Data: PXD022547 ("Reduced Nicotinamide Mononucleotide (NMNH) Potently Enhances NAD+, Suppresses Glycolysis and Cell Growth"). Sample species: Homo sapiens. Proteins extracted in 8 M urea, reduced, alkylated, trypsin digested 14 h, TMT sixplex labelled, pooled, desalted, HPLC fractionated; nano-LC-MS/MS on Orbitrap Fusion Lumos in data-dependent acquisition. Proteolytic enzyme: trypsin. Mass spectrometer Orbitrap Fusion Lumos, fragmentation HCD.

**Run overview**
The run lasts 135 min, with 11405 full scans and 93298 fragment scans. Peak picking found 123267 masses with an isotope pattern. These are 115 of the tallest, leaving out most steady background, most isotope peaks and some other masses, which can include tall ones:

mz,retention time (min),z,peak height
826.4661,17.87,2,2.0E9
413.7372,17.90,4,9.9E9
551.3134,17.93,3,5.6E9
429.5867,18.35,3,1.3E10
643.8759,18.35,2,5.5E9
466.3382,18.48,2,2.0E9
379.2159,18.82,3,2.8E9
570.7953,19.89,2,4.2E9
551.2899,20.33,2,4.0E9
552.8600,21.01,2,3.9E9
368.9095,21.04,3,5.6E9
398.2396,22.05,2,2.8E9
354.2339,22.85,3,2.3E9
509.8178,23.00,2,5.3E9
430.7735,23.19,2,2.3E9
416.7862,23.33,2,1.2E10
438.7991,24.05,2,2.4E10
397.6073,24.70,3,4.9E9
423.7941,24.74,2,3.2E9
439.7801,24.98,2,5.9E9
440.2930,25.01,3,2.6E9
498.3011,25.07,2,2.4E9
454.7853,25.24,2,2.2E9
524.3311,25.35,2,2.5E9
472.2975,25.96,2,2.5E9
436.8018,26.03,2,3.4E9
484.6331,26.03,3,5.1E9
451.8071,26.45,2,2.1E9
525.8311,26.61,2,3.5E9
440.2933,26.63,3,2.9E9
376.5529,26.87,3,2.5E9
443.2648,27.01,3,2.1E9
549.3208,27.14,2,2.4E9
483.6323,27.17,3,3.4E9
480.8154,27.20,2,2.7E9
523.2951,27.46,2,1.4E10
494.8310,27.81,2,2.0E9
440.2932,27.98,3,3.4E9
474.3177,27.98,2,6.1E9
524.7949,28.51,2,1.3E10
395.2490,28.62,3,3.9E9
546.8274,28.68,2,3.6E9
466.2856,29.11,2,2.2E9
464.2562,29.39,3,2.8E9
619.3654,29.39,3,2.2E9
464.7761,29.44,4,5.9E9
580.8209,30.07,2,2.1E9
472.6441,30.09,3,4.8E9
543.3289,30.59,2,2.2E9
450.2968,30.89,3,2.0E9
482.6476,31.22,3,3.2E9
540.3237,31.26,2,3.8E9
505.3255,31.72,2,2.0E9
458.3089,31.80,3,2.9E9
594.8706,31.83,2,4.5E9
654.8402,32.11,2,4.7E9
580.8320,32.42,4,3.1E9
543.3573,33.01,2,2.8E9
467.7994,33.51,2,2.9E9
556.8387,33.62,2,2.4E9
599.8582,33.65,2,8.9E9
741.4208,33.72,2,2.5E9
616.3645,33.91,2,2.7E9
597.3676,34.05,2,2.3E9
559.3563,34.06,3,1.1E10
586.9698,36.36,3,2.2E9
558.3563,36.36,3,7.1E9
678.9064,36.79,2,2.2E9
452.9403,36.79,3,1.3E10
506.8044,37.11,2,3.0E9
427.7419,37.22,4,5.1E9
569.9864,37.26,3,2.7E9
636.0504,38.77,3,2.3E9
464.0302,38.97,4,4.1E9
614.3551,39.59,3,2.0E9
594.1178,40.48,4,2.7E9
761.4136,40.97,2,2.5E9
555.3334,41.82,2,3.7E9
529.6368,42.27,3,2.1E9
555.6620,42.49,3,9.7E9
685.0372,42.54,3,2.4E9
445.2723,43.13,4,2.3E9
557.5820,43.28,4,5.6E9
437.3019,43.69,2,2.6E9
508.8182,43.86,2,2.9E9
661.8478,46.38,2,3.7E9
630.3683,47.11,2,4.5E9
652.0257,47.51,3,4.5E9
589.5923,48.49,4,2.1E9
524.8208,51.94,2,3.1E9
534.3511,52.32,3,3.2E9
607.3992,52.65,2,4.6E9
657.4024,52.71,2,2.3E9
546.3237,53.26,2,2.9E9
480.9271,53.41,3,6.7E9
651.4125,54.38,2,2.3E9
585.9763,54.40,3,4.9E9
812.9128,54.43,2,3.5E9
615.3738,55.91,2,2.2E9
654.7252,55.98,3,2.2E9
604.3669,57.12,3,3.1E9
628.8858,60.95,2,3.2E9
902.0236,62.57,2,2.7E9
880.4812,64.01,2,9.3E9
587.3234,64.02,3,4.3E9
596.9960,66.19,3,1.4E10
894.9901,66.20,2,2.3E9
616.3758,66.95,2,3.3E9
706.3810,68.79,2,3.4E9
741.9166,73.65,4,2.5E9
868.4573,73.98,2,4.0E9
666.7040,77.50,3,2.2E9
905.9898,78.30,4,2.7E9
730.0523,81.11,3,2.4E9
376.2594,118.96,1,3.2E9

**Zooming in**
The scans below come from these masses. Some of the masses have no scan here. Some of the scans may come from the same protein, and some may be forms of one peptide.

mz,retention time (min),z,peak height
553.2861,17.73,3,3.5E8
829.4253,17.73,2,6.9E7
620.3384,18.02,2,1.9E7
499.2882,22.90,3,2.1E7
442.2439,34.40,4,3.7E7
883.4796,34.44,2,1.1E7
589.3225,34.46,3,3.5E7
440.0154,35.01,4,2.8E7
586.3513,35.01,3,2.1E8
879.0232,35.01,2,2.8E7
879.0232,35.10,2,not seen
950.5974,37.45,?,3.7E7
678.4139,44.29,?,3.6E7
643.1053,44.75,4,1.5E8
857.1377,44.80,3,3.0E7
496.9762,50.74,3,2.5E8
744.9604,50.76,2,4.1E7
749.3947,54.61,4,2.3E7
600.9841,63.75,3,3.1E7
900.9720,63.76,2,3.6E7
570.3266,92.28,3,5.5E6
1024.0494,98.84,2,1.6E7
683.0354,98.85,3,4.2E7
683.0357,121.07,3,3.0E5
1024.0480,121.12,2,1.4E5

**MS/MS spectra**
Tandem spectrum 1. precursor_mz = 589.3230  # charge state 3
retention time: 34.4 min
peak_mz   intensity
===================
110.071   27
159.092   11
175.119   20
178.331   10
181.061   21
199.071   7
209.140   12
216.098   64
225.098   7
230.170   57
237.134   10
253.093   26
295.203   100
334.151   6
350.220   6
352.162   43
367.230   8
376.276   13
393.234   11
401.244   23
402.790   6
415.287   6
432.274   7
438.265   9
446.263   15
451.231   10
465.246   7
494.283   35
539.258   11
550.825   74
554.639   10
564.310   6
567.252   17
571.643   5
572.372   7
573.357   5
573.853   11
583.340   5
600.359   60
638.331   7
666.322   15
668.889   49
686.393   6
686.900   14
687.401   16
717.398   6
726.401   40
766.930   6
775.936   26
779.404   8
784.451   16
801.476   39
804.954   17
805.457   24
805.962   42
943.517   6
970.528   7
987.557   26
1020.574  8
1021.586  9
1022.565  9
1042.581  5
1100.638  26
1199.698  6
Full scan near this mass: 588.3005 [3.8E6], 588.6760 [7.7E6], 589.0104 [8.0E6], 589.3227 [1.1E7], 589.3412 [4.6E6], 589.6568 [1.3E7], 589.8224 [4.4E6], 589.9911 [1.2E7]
Possible sequences:
* SQVDHVIWPDGK(+229.16)R - 0.99
From: S-adenosylhomocysteine hydrolase-like protein 1 (AHCYL1, O43865) (or a close relative)
What each peak is: 175.119: y1, 295.203: y3^2+, 801.476: y5, 401.244: y5^2+, 987.557: y6, 494.283: y6^2+, 1100.638: y7, 550.825: y7^2+, 600.359: y8^2+, 668.889: y9^2+, 726.401: y10^2+, 775.936: y11^2+, 216.098: b2, 567.252: b5, 666.322: b6, 779.404: b7, 572.372: y3-17, 687.401: y4-17, 784.451: y5-17, 970.528: y6-17, 717.398: y10-18^2+, 766.930: y11-18^2+, 199.071: b2-17, 539.258: a5, 209.140: int(HV-28), 225.098: int(DH-28), 237.134: int(HV), 253.093: int(DH), 350.220: int(HVI), 352.162: int(VDH), 415.287: int(GK(+229.16)), 451.231: int(VDHV), 465.246: int(DHVI), 110.071: imm. H, 159.092: imm. W, 230.170: tag ion

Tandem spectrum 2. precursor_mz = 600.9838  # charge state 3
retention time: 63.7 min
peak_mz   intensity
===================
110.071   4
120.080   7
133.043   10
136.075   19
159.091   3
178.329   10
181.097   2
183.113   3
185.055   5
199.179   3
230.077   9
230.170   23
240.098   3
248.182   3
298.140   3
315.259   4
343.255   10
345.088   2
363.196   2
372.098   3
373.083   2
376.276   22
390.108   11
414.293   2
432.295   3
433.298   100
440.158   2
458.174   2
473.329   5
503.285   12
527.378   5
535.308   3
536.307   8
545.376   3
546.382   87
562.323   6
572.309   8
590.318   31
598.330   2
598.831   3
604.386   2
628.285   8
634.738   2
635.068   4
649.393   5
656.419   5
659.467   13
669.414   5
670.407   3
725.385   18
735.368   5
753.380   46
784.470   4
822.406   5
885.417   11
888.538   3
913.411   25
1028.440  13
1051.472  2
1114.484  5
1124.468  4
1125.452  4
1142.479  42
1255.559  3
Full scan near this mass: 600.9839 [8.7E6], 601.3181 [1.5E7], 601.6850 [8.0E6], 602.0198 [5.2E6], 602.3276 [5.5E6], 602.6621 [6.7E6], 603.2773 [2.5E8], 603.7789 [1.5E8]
Possible sequences:
* (+229.16)-IC(+57.02)SYC(+57.02)N(+0.98)NILGK(+229.16) - 0.85
* (+229.16)-IC(+57.02)SYC(+57.02)NN(+0.98)ILGK(+229.16) - 0.10
The peaks do not settle the modification site.
From: LIM domain only protein 7 (LMO7, Q8WWI1)
What each peak is, assuming the first: 376.276: y1, 433.298: y2, 546.382: y3, 659.467: y4, 888.538: y6, 343.255: b1, 503.285: b2, 590.318: b3, 753.380: b4, 913.411: b5, 1028.440: b6, 1142.479: b7, 1255.559: b8, 572.309: b3-18, 735.368: b4-18, 1124.468: b7-18, 1125.452: b7-17, 315.259: a1, 562.323: a3, 725.385: a4, 885.417: a5, 1114.484: a7, 230.077: int(N(+0.98)N), 390.108: int(C(+57.02)N(+0.98)N), 133.043: imm. C(cam), 136.075: imm. Y, 230.170: tag ion

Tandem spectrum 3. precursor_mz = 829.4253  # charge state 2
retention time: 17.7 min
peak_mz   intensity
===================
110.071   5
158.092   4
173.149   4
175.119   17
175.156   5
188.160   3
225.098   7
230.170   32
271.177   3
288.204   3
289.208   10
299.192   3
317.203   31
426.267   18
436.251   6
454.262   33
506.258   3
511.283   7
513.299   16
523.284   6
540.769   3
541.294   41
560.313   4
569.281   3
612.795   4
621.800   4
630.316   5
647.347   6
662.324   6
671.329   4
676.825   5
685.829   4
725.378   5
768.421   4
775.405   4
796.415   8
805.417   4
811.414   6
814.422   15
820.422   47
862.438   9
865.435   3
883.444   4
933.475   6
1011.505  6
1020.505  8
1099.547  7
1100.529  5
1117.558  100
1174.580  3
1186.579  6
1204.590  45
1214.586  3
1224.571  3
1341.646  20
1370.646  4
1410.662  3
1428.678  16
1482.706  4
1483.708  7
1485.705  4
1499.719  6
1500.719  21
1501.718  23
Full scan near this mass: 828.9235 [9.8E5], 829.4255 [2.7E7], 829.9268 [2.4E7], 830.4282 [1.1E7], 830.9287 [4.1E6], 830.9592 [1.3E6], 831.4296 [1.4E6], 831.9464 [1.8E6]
Possible sequences:
* (+229.16)-SHSPSASQSGSQLR - 0.99
From: LIM domain only protein 7 (LMO7, Q8WWI1)
What each peak is: 175.119: y1, 288.204: y2, 560.313: y5, 647.347: y6, 775.405: y7, 862.438: y8, 933.475: y9, 1020.505: y10, 1117.558: y11, 1204.590: y12, 1341.646: y13, 671.329: y13^2+, 317.203: b1, 454.262: b2, 541.294: b3, 725.378: b5, 796.415: b6, 883.444: b7, 1011.505: b8, 506.258: b8^2+, 621.800: b11^2+, 1370.646: b12, 685.829: b12^2+, 158.092: y1-17, 271.177: y2-17, 630.316: y6-17, 1099.547: y11-18, 1100.529: y11-17, 1186.579: y12-18, 662.324: y13-18^2+, 436.251: b2-18, 523.284: b3-18, 865.435: b7-18, 540.769: b9-18^2+, 569.281: b10-18^2+, 1224.571: b11-18, 612.795: b11-18^2+, 676.825: b12-18^2+, 289.208: a1, 426.267: a2, 513.299: a3, 768.421: a6, 820.422: prec-18^2+, 225.098: int(HS), 110.071: imm. H, 230.170: tag ion

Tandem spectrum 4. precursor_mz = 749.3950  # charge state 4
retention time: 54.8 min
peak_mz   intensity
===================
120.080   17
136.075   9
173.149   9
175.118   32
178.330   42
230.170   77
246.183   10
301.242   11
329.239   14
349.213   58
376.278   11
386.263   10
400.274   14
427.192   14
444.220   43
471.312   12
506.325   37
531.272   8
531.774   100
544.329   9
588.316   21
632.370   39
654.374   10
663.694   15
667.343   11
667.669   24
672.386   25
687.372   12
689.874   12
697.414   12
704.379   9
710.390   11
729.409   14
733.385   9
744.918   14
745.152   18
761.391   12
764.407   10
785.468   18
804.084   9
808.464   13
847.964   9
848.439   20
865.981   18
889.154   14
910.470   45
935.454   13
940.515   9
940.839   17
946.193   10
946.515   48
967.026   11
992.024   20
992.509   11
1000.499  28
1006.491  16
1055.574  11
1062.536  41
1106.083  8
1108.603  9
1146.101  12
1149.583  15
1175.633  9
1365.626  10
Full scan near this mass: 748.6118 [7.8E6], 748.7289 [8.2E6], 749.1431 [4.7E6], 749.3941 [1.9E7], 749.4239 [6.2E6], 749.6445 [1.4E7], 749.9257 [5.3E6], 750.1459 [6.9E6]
Possible sequences:
* (+229.16)-RPVDSYDIPK(+229.16)TEEASSGFLPGDR - 0.99
From: LIM domain only protein 7 (LMO7, Q8WWI1)
What each peak is: 175.118: y1, 444.220: y4, 704.379: y6, 761.391: y7, 848.439: y8, 935.454: y9, 1006.491: y10, 1365.626: y13, 910.470: y15^2+, 967.026: y16^2+, 1149.583: y19^2+, 697.414: b4, 349.213: b4^2+, 1062.536: b7, 531.774: b7^2+, 1175.633: b8, 588.316: b8^2+, 865.981: b11^2+, 663.694: b13^3+, 687.372: b14^3+, 1146.101: b17^2+, 764.407: b17^3+, 940.839: b22^3+, 427.192: y4-17, 1108.603: b16-18^2+, 745.152: prec-17^4+, 120.080: imm. F, 136.075: imm. Y, 230.170: tag ion

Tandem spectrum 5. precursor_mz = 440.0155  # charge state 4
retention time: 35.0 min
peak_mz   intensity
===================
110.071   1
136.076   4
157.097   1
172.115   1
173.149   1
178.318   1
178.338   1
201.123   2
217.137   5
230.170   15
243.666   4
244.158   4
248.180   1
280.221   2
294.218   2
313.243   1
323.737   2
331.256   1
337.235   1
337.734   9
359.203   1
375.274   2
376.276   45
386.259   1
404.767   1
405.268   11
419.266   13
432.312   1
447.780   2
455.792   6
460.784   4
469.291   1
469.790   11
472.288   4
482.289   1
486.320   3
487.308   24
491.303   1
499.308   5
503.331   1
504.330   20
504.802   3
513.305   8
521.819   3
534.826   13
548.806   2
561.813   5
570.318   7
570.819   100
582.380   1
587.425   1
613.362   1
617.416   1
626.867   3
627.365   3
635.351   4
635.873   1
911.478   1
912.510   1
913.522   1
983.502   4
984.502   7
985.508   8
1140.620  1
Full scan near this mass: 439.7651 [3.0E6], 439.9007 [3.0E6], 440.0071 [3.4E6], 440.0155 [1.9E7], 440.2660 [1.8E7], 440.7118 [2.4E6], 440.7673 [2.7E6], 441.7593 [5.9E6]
Possible sequences:
* (+229.16)-K(+229.16)SYTSDLQK(+229.16) - 0.99
From: LIM domain only protein 7 (LMO7, Q8WWI1)
What each peak is: 376.276: y1, 504.330: y2, 617.416: y3, 587.425: b1, 294.218: b1^2+, 337.734: b2^2+, 419.266: b3^2+, 469.790: b4^2+, 513.305: b5^2+, 570.819: b6^2+, 627.365: b7^2+, 487.308: y2-17, 244.158: y2-17^2+, 460.784: b4-18^2+, 561.813: b6-18^2+, 136.076: imm. Y, 230.170: tag ion

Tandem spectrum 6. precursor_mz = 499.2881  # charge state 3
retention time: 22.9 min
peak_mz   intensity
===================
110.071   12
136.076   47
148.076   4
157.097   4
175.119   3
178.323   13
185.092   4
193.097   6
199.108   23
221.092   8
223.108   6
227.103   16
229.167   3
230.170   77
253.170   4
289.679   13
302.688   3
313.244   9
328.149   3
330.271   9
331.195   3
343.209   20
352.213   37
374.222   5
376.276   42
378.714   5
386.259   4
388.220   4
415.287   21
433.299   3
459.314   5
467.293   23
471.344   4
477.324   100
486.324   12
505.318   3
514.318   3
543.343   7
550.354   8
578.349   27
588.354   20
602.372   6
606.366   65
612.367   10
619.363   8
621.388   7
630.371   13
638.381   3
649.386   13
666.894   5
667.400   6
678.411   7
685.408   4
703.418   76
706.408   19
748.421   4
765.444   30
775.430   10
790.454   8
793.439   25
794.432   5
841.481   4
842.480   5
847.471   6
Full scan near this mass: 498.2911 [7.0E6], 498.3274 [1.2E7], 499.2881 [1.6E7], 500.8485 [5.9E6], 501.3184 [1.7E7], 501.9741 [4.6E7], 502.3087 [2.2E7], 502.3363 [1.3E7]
Possible sequences:
* YGK(+229.16)AGSPETK(+229.16) - 0.99
From: LIM domain only protein 7 (LMO7, Q8WWI1)
What each peak is: 376.276: y1, 477.324: y2, 606.366: y3, 703.418: y4, 352.213: y4^2+, 790.454: y5, 847.471: y6, 638.381: y8^2+, 666.894: y9^2+, 221.092: b2, 578.349: b3, 289.679: b3^2+, 649.386: b4, 706.408: b5, 793.439: b6, 459.314: y2-18, 588.354: y3-18, 685.408: y4-18, 343.209: y4-18^2+, 775.430: b6-18, 388.220: b6-18^2+, 193.097: a2, 550.354: a3, 621.388: a4, 678.411: a5, 765.444: a6, 157.097: int(SP-28), 185.092: int(SP), 199.108: int(PE-28), 227.103: int(PE), 328.149: int(PET), 415.287: int(GK(+229.16)), 486.324: int(GK(+229.16)A), 543.343: int(GK(+229.16)AG), 136.076: imm. Y, 230.170: tag ion, 667.400: y9^2+ M+1

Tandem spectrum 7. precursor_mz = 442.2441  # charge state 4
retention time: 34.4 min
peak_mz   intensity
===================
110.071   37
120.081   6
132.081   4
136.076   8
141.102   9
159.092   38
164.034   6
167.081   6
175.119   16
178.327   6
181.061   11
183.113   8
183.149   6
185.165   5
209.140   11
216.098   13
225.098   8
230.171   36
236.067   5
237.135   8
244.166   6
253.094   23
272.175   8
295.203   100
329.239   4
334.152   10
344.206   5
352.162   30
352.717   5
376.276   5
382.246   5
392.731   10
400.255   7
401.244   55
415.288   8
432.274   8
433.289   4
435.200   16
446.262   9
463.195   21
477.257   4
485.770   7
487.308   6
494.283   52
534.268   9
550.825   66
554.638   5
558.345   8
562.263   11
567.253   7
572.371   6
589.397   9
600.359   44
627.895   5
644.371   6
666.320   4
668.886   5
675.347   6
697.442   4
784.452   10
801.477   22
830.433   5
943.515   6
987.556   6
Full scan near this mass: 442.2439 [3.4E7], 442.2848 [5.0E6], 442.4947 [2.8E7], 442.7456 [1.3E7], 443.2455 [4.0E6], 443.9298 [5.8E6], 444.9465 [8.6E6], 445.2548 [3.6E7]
Same neutral mass as scan 1, in a different charge state and at about the same time. The peaks in common include that scan's y3^2+, y5, y5^2+, y6, y6^2+, y7^2+, y8^2+ and y9^2+.
Possible sequences:
* SQVDHVIWPDGK(+229.16)R - 0.99
From: S-adenosylhomocysteine hydrolase-like protein 1 (AHCYL1, O43865) (or a close relative)
What each peak is: 175.119: y1, 589.397: y3, 295.203: y3^2+, 352.717: y4^2+, 801.477: y5, 401.244: y5^2+, 987.556: y6, 494.283: y6^2+, 550.825: y7^2+, 600.359: y8^2+, 668.886: y9^2+, 446.262: y9^3+, 216.098: b2, 567.253: b5, 666.320: b6, 572.371: y3-17, 344.206: y4-17^2+, 784.452: y5-17, 392.731: y5-17^2+, 485.770: y6-17^2+, 209.140: int(HV-28), 225.098: int(DH-28), 237.135: int(HV), 253.094: int(DH), 352.162: int(VDH), 415.288: int(GK(+229.16)), 110.071: imm. H, 159.092: imm. W, 230.171: tag ion

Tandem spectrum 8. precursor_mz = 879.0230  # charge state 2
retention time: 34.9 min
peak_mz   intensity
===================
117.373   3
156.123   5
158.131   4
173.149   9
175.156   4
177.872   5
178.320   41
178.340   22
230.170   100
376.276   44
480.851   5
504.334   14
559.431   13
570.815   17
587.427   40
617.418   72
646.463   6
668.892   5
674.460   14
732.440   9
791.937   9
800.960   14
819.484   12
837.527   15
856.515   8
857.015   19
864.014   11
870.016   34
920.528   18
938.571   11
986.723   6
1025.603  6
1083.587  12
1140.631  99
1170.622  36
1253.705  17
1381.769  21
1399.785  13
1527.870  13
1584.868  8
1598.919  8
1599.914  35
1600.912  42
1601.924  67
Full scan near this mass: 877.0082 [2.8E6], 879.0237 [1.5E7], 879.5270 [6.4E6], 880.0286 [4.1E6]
Same neutral mass as scan 5, in a different charge state and at about the same time. The peaks in common include that scan's b1, b6^2+, y1, y2 and y3.
Possible sequences:
* (+229.16)-K(+229.16)SYTSDLQK(+229.16) - 0.99
From: LIM domain only protein 7 (LMO7, Q8WWI1)
What each peak is: 376.276: y1, 504.334: y2, 617.418: y3, 732.440: y4, 819.484: y5, 920.528: y6, 1083.587: y7, 1170.622: y8, 587.427: b1, 674.460: b2, 837.527: b3, 938.571: b4, 1025.603: b5, 1140.631: b6, 570.815: b6^2+, 1253.705: b7, 1381.769: b8, 559.431: a1, 646.463: a2, 870.016: prec-18^2+, 230.170: tag ion

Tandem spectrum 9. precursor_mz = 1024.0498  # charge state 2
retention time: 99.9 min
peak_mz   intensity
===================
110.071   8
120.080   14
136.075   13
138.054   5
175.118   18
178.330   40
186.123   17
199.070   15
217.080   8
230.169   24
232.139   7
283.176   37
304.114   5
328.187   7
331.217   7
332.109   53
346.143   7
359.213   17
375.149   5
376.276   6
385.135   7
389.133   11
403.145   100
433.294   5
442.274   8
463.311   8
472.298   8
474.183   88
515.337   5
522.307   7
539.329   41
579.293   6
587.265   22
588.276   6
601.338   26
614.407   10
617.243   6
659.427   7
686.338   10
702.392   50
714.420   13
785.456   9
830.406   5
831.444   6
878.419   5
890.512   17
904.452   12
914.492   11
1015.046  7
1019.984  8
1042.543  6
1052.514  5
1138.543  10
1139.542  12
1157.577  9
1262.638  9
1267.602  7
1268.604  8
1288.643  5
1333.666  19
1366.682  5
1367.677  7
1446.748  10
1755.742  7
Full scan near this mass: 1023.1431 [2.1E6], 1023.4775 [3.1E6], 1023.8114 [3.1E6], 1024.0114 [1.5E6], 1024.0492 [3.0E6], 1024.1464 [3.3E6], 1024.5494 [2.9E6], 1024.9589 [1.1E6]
Possible sequences:
* (+229.16)-EIEIAEQDMSALISLR - 0.99
From: S-adenosylhomocysteine hydrolase-like protein 1 (AHCYL1, O43865)
What each peak is: 175.118: y1, 890.512: y8, 1262.638: y11, 1333.666: y12, 1446.748: y13, 359.213: b1, 472.298: b2, 601.338: b3, 714.420: b4, 785.456: b5, 914.492: b6, 1042.543: b7, 1157.577: b8, 1288.643: b9, 331.217: a1, 1015.046: prec-18^2+, 230.169: tag ion

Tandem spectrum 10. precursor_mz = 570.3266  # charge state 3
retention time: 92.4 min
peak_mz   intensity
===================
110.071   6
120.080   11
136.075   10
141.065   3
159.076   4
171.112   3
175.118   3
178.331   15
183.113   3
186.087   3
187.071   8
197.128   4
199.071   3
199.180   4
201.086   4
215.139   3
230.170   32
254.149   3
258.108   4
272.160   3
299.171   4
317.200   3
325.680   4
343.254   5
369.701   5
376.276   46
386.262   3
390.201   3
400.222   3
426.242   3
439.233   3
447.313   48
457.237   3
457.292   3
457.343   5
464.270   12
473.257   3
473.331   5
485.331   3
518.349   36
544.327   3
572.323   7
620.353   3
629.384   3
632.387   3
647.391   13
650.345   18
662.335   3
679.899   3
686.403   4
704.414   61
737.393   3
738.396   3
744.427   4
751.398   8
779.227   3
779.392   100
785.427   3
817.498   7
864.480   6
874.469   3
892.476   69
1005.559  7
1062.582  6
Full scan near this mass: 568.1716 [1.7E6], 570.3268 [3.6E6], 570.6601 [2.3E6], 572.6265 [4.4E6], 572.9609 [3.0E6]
Possible sequences:
* (+229.16)-SFWELIGEAAK(+229.16) - 0.99
From: Protein S100-A14 (S100A14, Q9HCY8)
What each peak is: 376.276: y1, 447.313: y2, 518.349: y3, 647.391: y4, 704.414: y5, 817.498: y6, 317.200: b1, 464.270: b2, 650.345: b3, 779.392: b4, 892.476: b5, 1005.559: b6, 1062.582: b7, 629.384: y4-18, 686.403: y5-18, 874.469: b5-18, 751.398: a4, 864.480: a5, 159.076: int(GE-28), 171.112: int(IG), 187.071: int(GE), 201.086: int(EA), 258.108: int(GEA), 120.080: imm. F, 230.170: tag ion

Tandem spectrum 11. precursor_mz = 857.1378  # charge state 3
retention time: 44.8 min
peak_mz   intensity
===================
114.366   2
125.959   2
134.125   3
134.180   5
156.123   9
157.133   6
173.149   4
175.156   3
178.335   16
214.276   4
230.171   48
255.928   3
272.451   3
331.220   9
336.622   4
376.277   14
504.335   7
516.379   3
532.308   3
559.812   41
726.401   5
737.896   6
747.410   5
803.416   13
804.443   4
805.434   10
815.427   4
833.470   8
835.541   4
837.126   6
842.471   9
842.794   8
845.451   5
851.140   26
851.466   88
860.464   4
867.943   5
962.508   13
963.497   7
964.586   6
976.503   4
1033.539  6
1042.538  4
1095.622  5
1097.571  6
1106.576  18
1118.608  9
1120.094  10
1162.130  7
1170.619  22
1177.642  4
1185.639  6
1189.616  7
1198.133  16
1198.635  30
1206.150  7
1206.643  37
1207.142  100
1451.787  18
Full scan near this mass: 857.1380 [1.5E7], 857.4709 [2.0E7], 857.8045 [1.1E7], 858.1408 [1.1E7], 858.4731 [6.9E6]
Possible sequences:
* (+229.16)-TFK(+229.16)EMLQDRESQNQK(+229.16) - 0.99
From: LIM domain only protein 7 (LMO7, Q8WWI1)
What each peak is: 376.277: y1, 504.335: y2, 833.470: y5, 962.508: y6, 1118.608: y7, 559.812: y7^2+, 737.896: y10^2+, 803.416: y11^2+, 867.943: y12^2+, 1120.094: y14^2+, 331.220: b1, 835.541: b3, 964.586: b4, 1095.622: b5, 1451.787: b8, 726.401: b8^2+, 804.443: b9^2+, 976.503: b12^2+, 1033.539: b13^2+, 1097.571: b14^2+, 860.464: b10-17^2+, 851.140: prec-18^3+, 851.466: prec-17^3+, 230.171: tag ion

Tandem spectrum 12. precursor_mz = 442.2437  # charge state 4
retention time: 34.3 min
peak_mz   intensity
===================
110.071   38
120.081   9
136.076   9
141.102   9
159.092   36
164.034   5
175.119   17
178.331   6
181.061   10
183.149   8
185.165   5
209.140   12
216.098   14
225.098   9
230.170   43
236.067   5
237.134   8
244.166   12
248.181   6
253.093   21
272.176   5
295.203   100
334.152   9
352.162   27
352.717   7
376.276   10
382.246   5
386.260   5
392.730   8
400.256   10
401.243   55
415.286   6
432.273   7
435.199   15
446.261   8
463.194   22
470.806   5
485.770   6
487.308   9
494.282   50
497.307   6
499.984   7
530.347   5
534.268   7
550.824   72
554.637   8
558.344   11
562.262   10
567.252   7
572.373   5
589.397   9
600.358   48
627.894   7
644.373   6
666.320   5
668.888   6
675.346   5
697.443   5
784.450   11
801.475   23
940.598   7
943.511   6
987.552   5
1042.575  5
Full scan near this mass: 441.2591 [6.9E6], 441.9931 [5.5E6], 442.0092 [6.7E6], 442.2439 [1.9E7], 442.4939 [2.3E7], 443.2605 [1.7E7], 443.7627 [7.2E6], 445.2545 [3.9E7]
The same neutral mass as scan 1, in a different charge state and at about the same time. Recurring here: that scan's y3^2+, y5, y5^2+, y6, y6^2+, y7^2+, y8^2+ and y9^2+.
Possible sequences:
* SQVDHVIWPDGK(+229.16)R - 0.99
From: S-adenosylhomocysteine hydrolase-like protein 1 (AHCYL1, O43865) (or a close relative)
What each peak is: 175.119: y1, 589.397: y3, 295.203: y3^2+, 352.717: y4^2+, 801.475: y5, 401.243: y5^2+, 987.552: y6, 494.282: y6^2+, 550.824: y7^2+, 600.358: y8^2+, 668.888: y9^2+, 446.261: y9^3+, 216.098: b2, 567.252: b5, 666.320: b6, 572.373: y3-17, 784.450: y5-17, 392.730: y5-17^2+, 485.770: y6-17^2+, 209.140: int(HV-28), 225.098: int(DH-28), 237.134: int(HV), 253.093: int(DH), 352.162: int(VDH), 415.286: int(GK(+229.16)), 110.071: imm. H, 159.092: imm. W, 230.170: tag ion

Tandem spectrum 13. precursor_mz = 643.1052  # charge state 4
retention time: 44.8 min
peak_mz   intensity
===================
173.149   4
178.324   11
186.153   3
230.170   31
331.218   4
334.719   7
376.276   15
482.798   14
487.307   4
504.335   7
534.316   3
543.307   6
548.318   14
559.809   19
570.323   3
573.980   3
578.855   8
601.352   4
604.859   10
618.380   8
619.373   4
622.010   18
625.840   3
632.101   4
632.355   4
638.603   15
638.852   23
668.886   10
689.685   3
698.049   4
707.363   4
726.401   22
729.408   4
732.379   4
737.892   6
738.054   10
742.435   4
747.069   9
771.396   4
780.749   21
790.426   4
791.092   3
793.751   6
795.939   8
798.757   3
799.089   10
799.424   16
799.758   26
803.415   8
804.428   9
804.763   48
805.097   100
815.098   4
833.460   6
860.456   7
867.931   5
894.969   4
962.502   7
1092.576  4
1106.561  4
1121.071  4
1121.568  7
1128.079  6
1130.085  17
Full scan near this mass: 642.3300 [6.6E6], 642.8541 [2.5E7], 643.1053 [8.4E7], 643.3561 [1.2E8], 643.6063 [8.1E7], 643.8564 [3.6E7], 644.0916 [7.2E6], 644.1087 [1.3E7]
Same neutral mass as scan 11, at another charge and at about the same time. Shared peaks include scan 11's y1, y2, y5, y6, y7^2+, y10^2+, y11^2+ and y12^2+.
Possible sequences:
* (+229.16)-TFK(+229.16)EMLQDRESQNQK(+229.16) - 0.99
From: LIM domain only protein 7 (LMO7, Q8WWI1)
What each peak is: 376.276: y1, 504.335: y2, 618.380: y3, 833.460: y5, 962.502: y6, 559.809: y7^2+, 737.892: y10^2+, 803.415: y11^2+, 867.931: y12^2+, 698.049: y13^3+, 747.069: y14^3+, 331.218: b1, 482.798: b4^2+, 548.318: b5^2+, 604.859: b6^2+, 668.886: b7^2+, 726.401: b8^2+, 487.307: y2-17, 601.352: y3-17, 729.408: y4-17, 795.939: b9-17^2+, 860.456: b10-17^2+, 638.603: prec-18^4+, 638.852: prec-17^4+, 230.170: tag ion

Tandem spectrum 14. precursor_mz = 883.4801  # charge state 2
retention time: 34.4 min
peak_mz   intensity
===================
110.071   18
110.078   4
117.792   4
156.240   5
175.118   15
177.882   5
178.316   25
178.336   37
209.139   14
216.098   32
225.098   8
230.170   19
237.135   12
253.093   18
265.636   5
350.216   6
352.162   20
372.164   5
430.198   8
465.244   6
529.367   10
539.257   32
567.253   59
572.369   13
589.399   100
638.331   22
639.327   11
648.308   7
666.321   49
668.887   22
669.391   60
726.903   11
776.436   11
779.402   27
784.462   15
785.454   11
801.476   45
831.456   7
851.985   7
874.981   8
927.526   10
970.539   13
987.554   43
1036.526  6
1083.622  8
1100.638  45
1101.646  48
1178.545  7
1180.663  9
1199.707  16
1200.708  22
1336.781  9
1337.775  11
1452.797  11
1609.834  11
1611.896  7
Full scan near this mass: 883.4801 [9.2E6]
The same neutral mass as scan 12, in a different charge state and at about the same time. The peaks in common include scan 12's b2, b5, b6, y1, y3, y5, y6 and y9^2+.
Possible sequences:
* SQVDHVIWPDGK(+229.16)R - 0.99
From: S-adenosylhomocysteine hydrolase-like protein 1 (AHCYL1, O43865) (or a close relative)
What each peak is: 175.118: y1, 589.399: y3, 801.476: y5, 987.554: y6, 1100.638: y7, 1199.707: y8, 1336.781: y9, 668.887: y9^2+, 216.098: b2, 430.198: b4, 567.253: b5, 666.321: b6, 779.402: b7, 572.369: y3-17, 970.539: y6-17, 1083.622: y7-17, 831.456: y12-17^2+, 648.308: b6-18, 539.257: a5, 209.139: int(HV-28), 225.098: int(DH-28), 237.135: int(HV), 253.093: int(DH), 350.216: int(HVI), 352.162: int(VDH), 465.244: int(DHVI), 110.071: imm. H, 230.170: tag ion, 1101.646: y7 M+1, 1200.708: y8 M+1, 1337.775: y9 M+1

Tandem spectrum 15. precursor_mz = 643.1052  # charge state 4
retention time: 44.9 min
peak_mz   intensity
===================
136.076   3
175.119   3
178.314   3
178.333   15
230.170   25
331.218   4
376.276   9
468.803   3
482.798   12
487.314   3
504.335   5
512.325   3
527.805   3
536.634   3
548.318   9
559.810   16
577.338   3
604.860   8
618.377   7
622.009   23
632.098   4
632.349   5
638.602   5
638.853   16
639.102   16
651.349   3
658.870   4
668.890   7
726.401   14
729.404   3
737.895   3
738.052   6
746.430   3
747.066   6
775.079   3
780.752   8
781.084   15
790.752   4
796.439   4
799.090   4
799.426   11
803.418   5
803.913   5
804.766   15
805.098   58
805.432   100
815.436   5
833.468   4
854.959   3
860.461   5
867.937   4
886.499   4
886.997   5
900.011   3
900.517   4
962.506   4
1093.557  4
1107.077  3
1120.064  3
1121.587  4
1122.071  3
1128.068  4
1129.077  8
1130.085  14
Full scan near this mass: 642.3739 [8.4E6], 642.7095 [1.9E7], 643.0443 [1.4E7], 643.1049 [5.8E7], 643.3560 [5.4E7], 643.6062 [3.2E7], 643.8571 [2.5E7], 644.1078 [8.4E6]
Same precursor as scan 13 and at about the same time. The peaks in common include that scan's y3, y5, y6, y7^2+, y10^2+, y11^2+, y12^2+ and y14^3+.
Possible sequences:
* (+229.16)-TFK(+229.16)EMLQDRESQNQK(+229.16) - 0.99
From: LIM domain only protein 7 (LMO7, Q8WWI1)
What each peak is: 376.276: y1, 504.335: y2, 618.377: y3, 746.430: y4, 833.468: y5, 962.506: y6, 559.810: y7^2+, 737.895: y10^2+, 803.418: y11^2+, 867.937: y12^2+, 747.066: y14^3+, 331.218: b1, 482.798: b4^2+, 548.318: b5^2+, 604.860: b6^2+, 668.890: b7^2+, 726.401: b8^2+, 536.634: b9^3+, 651.349: b12^3+, 729.404: y4-17, 860.461: b10-17^2+, 638.602: prec-18^4+, 638.853: prec-17^4+, 230.170: tag ion, 639.102: prec-17^4+ M+1, 803.913: y11^2+ M+1

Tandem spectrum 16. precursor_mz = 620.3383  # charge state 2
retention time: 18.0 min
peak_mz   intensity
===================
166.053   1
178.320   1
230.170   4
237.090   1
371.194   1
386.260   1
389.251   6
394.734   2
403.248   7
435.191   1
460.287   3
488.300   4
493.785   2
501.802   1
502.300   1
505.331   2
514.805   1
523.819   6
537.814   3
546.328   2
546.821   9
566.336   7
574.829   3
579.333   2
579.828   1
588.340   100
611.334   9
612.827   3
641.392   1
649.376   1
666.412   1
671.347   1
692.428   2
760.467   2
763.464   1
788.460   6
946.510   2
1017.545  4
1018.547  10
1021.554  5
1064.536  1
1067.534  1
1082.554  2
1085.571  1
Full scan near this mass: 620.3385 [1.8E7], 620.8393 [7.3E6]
Possible sequences:
* FK(+229.16)SGRPTAM(+15.99) - 0.99
From: LIM domain only protein 7 (LMO7, Q8WWI1)
What each peak is: 166.053: y1, 237.090: y2, 435.191: y4, 505.331: b2, 649.376: b4, 403.248: b5^2+, 502.300: b7^2+, 537.814: b8^2+, 371.194: y4-64, 671.347: y7-64, 488.300: b2-17, 788.460: b5-17, 394.734: b5-17^2+, 493.785: b7-17^2+, 588.340: prec-64^2+, 611.334: prec-18^2+, 230.170: tag ion

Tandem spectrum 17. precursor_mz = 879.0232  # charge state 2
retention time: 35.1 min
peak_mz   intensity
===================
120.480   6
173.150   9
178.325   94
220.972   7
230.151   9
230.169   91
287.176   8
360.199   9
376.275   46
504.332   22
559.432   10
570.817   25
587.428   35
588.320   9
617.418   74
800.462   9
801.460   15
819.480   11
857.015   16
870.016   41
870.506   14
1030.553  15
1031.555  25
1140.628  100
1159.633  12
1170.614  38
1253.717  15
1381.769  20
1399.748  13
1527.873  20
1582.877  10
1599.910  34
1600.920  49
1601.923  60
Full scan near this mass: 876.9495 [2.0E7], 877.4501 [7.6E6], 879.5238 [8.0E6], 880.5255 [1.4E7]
Same precursor as scan 8 and at about the same time. The peaks in common include that scan's b6^2+, b7, b8, y1, y2, y3, y5 and y8.
Possible sequences:
* (+229.16)-K(+229.16)SYTSDLQK(+229.16) - 0.99
From: LIM domain only protein 7 (LMO7, Q8WWI1)
What each peak is: 376.275: y1, 504.332: y2, 617.418: y3, 819.480: y5, 1170.614: y8, 587.428: b1, 1140.628: b6, 570.817: b6^2+, 1253.717: b7, 1381.769: b8, 801.460: y5-18, 559.432: a1, 870.016: prec-18^2+, 870.506: prec-17^2+, 230.169: tag ion

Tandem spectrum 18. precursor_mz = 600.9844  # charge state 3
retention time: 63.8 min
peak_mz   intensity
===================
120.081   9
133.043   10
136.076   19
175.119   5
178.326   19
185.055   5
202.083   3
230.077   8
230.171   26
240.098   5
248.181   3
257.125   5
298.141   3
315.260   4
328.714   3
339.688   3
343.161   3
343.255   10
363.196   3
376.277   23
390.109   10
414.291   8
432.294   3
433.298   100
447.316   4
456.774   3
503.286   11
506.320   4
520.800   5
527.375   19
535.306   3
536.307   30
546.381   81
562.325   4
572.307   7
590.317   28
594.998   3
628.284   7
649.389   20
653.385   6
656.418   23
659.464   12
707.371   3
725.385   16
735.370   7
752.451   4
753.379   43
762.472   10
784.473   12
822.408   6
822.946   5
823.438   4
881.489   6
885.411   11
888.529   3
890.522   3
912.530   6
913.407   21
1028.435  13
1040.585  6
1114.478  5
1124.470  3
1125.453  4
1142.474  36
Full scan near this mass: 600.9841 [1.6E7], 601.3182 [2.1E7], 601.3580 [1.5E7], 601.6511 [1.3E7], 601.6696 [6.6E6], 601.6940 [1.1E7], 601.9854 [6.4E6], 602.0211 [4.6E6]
The same precursor as scan 2 and at about the same time. Shared peaks include that scan's b5, b6, b7, y1, y2, y3, y4 and y6.
Possible sequences:
* (+229.16)-IC(+57.02)SYC(+57.02)N(+0.98)NILGK(+229.16) - 0.85
* (+229.16)-IC(+57.02)SYC(+57.02)NN(+0.98)ILGK(+229.16) - 0.15
The peaks do not settle the modification site.
From: LIM domain only protein 7 (LMO7, Q8WWI1)
What each peak is, assuming the first: 376.277: y1, 433.298: y2, 546.381: y3, 659.464: y4, 888.529: y6, 343.255: b1, 503.286: b2, 590.317: b3, 753.379: b4, 913.407: b5, 1028.435: b6, 1142.474: b7, 572.307: b3-18, 735.370: b4-18, 1124.470: b7-18, 1125.453: b7-17, 315.260: a1, 562.325: a3, 725.385: a4, 885.411: a5, 1114.478: a7, 202.083: int(N(+0.98)N-28), 230.077: int(N(+0.98)N), 343.161: int(N(+0.98)NI), 390.109: int(C(+57.02)N(+0.98)N), 133.043: imm. C(cam), 136.076: imm. Y, 230.171: tag ion

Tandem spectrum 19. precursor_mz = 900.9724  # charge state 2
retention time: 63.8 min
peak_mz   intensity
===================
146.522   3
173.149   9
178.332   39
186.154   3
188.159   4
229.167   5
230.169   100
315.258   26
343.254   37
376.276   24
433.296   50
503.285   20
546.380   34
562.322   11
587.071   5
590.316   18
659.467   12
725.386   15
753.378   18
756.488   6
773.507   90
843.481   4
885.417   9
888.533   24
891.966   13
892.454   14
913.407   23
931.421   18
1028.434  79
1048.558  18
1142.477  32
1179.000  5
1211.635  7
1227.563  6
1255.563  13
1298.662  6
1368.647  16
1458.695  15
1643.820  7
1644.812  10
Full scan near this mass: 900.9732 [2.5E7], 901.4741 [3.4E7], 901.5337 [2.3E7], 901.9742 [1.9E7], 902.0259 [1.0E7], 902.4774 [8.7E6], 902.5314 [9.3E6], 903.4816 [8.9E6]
The same neutral mass as scan 2, in a different charge state and at about the same time. The peaks in common include scan 2's b6, b7, b8, y1, y2, y3, y4 and y6.
Possible sequences:
* (+229.16)-IC(+57.02)SYC(+57.02)N(+0.98)NILGK(+229.16) - 0.99
From: LIM domain only protein 7 (LMO7, Q8WWI1)
What each peak is: 376.276: y1, 433.296: y2, 546.380: y3, 659.467: y4, 773.507: y5, 888.533: y6, 1048.558: y7, 1211.635: y8, 1298.662: y9, 1458.695: y10, 343.254: b1, 503.285: b2, 590.316: b3, 753.378: b4, 913.407: b5, 1028.434: b6, 1142.477: b7, 1255.563: b8, 1368.647: b9, 756.488: y5-17, 315.258: a1, 562.322: a3, 725.386: a4, 885.417: a5, 1227.563: a8, 891.966: prec-18^2+, 892.454: prec-17^2+, 230.169: tag ion

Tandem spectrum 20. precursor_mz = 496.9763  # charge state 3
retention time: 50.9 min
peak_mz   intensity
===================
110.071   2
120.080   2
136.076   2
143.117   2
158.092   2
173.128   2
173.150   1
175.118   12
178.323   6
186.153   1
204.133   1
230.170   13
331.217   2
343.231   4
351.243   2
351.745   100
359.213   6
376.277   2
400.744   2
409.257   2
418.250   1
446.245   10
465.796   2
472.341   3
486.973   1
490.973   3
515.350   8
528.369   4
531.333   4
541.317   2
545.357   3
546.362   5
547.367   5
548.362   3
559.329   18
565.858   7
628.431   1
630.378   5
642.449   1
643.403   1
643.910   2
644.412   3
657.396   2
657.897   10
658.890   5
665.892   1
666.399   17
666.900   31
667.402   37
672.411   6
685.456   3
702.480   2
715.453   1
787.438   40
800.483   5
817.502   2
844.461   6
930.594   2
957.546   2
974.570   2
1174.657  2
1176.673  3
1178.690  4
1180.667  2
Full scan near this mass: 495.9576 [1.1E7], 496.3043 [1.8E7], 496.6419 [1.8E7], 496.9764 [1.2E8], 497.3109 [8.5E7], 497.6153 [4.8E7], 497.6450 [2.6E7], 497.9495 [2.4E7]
Possible sequences:
* (+229.16)-ESILDGLK(+229.16)R - 0.75
* (+229.16)-ESLIDGIK(+229.16)R - 0.20
These differ only by I and L, which have the same mass.
From: S-adenosylhomocysteine hydrolase-like protein 1 (AHCYL1, O43865) (or a close relative)
What each peak is, assuming the first: 175.118: y1, 702.480: y4, 351.745: y4^2+, 817.502: y5, 409.257: y5^2+, 930.594: y6, 465.796: y6^2+, 565.858: y8^2+, 359.213: b1, 446.245: b2, 559.329: b3, 672.411: b4, 787.438: b5, 844.461: b6, 957.546: b7, 158.092: y1-17, 515.350: y2-17, 628.431: y3-17, 685.456: y4-17, 343.231: y4-17^2+, 800.483: y5-17, 400.744: y5-17^2+, 541.317: b3-18, 331.217: a1, 418.250: a2, 531.333: a3, 490.973: prec-18^3+, 528.369: int(GLK(+229.16)), 230.170: tag ion

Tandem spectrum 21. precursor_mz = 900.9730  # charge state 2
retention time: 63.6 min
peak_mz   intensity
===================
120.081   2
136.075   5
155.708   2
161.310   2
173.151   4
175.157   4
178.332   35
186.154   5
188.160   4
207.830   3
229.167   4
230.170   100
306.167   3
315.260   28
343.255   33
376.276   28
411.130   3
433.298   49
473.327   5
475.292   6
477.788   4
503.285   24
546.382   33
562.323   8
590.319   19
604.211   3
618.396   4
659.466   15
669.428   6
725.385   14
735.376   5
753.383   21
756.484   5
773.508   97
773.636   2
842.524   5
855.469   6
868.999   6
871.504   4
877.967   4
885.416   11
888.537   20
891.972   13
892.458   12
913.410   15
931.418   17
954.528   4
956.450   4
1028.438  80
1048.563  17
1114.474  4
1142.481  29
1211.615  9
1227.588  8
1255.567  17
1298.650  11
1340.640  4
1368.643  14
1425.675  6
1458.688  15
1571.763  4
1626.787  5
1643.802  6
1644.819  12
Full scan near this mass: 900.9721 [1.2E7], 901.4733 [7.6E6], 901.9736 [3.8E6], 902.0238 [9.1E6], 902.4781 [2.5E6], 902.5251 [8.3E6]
The same neutral mass as scan 18, in a different charge state and at about the same time. Shared peaks include scan 18's b5, b6, b7, y1, y2, y3, y4 and y6.
Possible sequences:
* (+229.16)-IC(+57.02)SYC(+57.02)N(+0.98)NILGK(+229.16) - 0.99
From: LIM domain only protein 7 (LMO7, Q8WWI1)
What each peak is: 376.276: y1, 433.298: y2, 546.382: y3, 659.466: y4, 773.508: y5, 888.537: y6, 1048.563: y7, 1298.650: y9, 1458.688: y10, 343.255: b1, 503.285: b2, 590.319: b3, 753.383: b4, 913.410: b5, 1028.438: b6, 1142.481: b7, 1255.567: b8, 1368.643: b9, 1425.675: b10, 756.484: y5-17, 871.504: y6-17, 735.376: b4-18, 315.260: a1, 475.292: a2, 562.323: a3, 725.385: a4, 885.416: a5, 891.972: prec-18^2+, 892.458: prec-17^2+, 411.130: int(C(+57.02)SY), 136.075: imm. Y, 230.170: tag ion

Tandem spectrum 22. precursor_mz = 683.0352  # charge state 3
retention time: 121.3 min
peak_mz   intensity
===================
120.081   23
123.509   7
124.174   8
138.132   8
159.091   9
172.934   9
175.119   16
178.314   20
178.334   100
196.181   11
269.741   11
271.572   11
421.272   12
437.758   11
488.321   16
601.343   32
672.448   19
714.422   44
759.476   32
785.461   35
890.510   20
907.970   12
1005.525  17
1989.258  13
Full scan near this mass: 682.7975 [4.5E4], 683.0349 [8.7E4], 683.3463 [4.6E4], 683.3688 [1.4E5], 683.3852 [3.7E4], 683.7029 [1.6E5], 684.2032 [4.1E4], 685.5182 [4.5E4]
Same neutral mass as scan 9, at another charge, but 21 min later. Shared peaks include that scan's b3, b4, b5, y1 and y8.
Possible sequences:
* (+229.16)-EIEIAEQDMSALISLR - 0.99
From: S-adenosylhomocysteine hydrolase-like protein 1 (AHCYL1, O43865)
What each peak is: 175.119: y1, 488.321: y4, 672.448: y6, 759.476: y7, 890.510: y8, 1005.525: y9, 601.343: b3, 714.422: b4, 785.461: b5

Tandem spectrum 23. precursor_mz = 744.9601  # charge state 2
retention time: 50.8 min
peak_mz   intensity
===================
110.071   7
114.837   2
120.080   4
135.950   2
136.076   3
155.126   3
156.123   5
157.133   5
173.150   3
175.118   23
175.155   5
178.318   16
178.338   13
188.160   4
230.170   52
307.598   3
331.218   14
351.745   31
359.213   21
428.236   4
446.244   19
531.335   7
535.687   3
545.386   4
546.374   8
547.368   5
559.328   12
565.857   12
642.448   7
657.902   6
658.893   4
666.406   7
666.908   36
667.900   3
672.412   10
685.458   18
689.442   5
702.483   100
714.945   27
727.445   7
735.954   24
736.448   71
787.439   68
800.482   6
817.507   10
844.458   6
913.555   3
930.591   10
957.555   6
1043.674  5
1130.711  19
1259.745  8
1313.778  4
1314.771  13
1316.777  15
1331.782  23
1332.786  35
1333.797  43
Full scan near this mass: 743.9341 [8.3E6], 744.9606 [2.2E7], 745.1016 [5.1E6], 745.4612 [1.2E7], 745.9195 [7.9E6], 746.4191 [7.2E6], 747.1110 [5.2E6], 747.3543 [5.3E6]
Possible sequences:
* (+229.16)-ESILDGLK(+229.16)R - 0.75
* (+229.16)-ESLIDGIK(+229.16)R - 0.20
These differ only by I and L, which have the same mass.
From: S-adenosylhomocysteine hydrolase-like protein 1 (AHCYL1, O43865) (or a close relative)
What each peak is, assuming the first: 175.118: y1, 702.483: y4, 351.745: y4^2+, 817.507: y5, 930.591: y6, 1043.674: y7, 1130.711: y8, 565.857: y8^2+, 359.213: b1, 446.244: b2, 559.328: b3, 672.412: b4, 787.439: b5, 844.458: b6, 657.902: b8^2+, 685.458: y4-17, 800.482: y5-17, 428.236: b2-18, 331.218: a1, 531.335: a3, 735.954: prec-18^2+, 736.448: prec-17^2+, 230.170: tag ion

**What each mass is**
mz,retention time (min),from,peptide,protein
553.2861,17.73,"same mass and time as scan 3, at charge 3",(+229.16)-SHSPSASQSGSQLR,LMO7
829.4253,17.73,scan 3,(+229.16)-SHSPSASQSGSQLR,LMO7
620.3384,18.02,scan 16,FK(+229.16)SGRPTAM(+15.99),LMO7
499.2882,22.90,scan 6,YGK(+229.16)AGSPETK(+229.16),LMO7
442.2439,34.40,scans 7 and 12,SQVDHVIWPDGK(+229.16)R,AHCYL1 (or a close relative)
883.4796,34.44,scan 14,SQVDHVIWPDGK(+229.16)R,AHCYL1 (or a close relative)
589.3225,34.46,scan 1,SQVDHVIWPDGK(+229.16)R,AHCYL1 (or a close relative)
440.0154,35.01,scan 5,(+229.16)-K(+229.16)SYTSDLQK(+229.16),LMO7
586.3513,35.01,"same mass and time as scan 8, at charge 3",(+229.16)-K(+229.16)SYTSDLQK(+229.16),LMO7
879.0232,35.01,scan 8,(+229.16)-K(+229.16)SYTSDLQK(+229.16),LMO7
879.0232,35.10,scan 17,(+229.16)-K(+229.16)SYTSDLQK(+229.16),LMO7
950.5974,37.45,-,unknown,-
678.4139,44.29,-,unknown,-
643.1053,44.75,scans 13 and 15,(+229.16)-TFK(+229.16)EMLQDRESQNQK(+229.16),LMO7
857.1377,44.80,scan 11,(+229.16)-TFK(+229.16)EMLQDRESQNQK(+229.16),LMO7
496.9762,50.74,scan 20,(+229.16)-ESILDGLK(+229.16)R (I or L uncertain),AHCYL1 (or a close relative)
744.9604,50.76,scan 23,(+229.16)-ESILDGLK(+229.16)R (I or L uncertain),AHCYL1 (or a close relative)
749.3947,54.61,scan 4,(+229.16)-RPVDSYDIPK(+229.16)TEEASSGFLPGDR,LMO7
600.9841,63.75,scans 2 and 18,(+229.16)-IC(+57.02)SYC(+57.02)N(+0.98)NILGK(+229.16) (site uncertain),LMO7
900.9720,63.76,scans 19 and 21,(+229.16)-IC(+57.02)SYC(+57.02)N(+0.98)NILGK(+229.16),LMO7
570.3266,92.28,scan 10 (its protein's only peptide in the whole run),(+229.16)-SFWELIGEAAK(+229.16),S100A14 (rests on one peptide)
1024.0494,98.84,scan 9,(+229.16)-EIEIAEQDMSALISLR,AHCYL1
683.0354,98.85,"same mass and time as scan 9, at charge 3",(+229.16)-EIEIAEQDMSALISLR,AHCYL1
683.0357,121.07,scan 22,(+229.16)-EIEIAEQDMSALISLR,AHCYL1
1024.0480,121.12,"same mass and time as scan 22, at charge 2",(+229.16)-EIEIAEQDMSALISLR,AHCYL1

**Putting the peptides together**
- Scans 1, 7, 9, 12, 14, 20, 22 and 23: 3 peptides of S-adenosylhomocysteine hydrolase-like protein 1 (AHCYL1, O43865). These scans cover residues 119-134, 295-303 and 421-433 of its 530 residues. 2 of the peptides could also come from a close relative.
- Scans 2, 3, 4, 5, 6, 8, 11, 13, 15, 16, 17, 18, 19 and 21: 7 peptides of LIM domain only protein 7 (LMO7, Q8WWI1). These scans cover residues 750-758, 780-794, 1124-1133, 1396-1418, 1591-1604, 1613-1623 and 1675-1683 of its 1683 residues.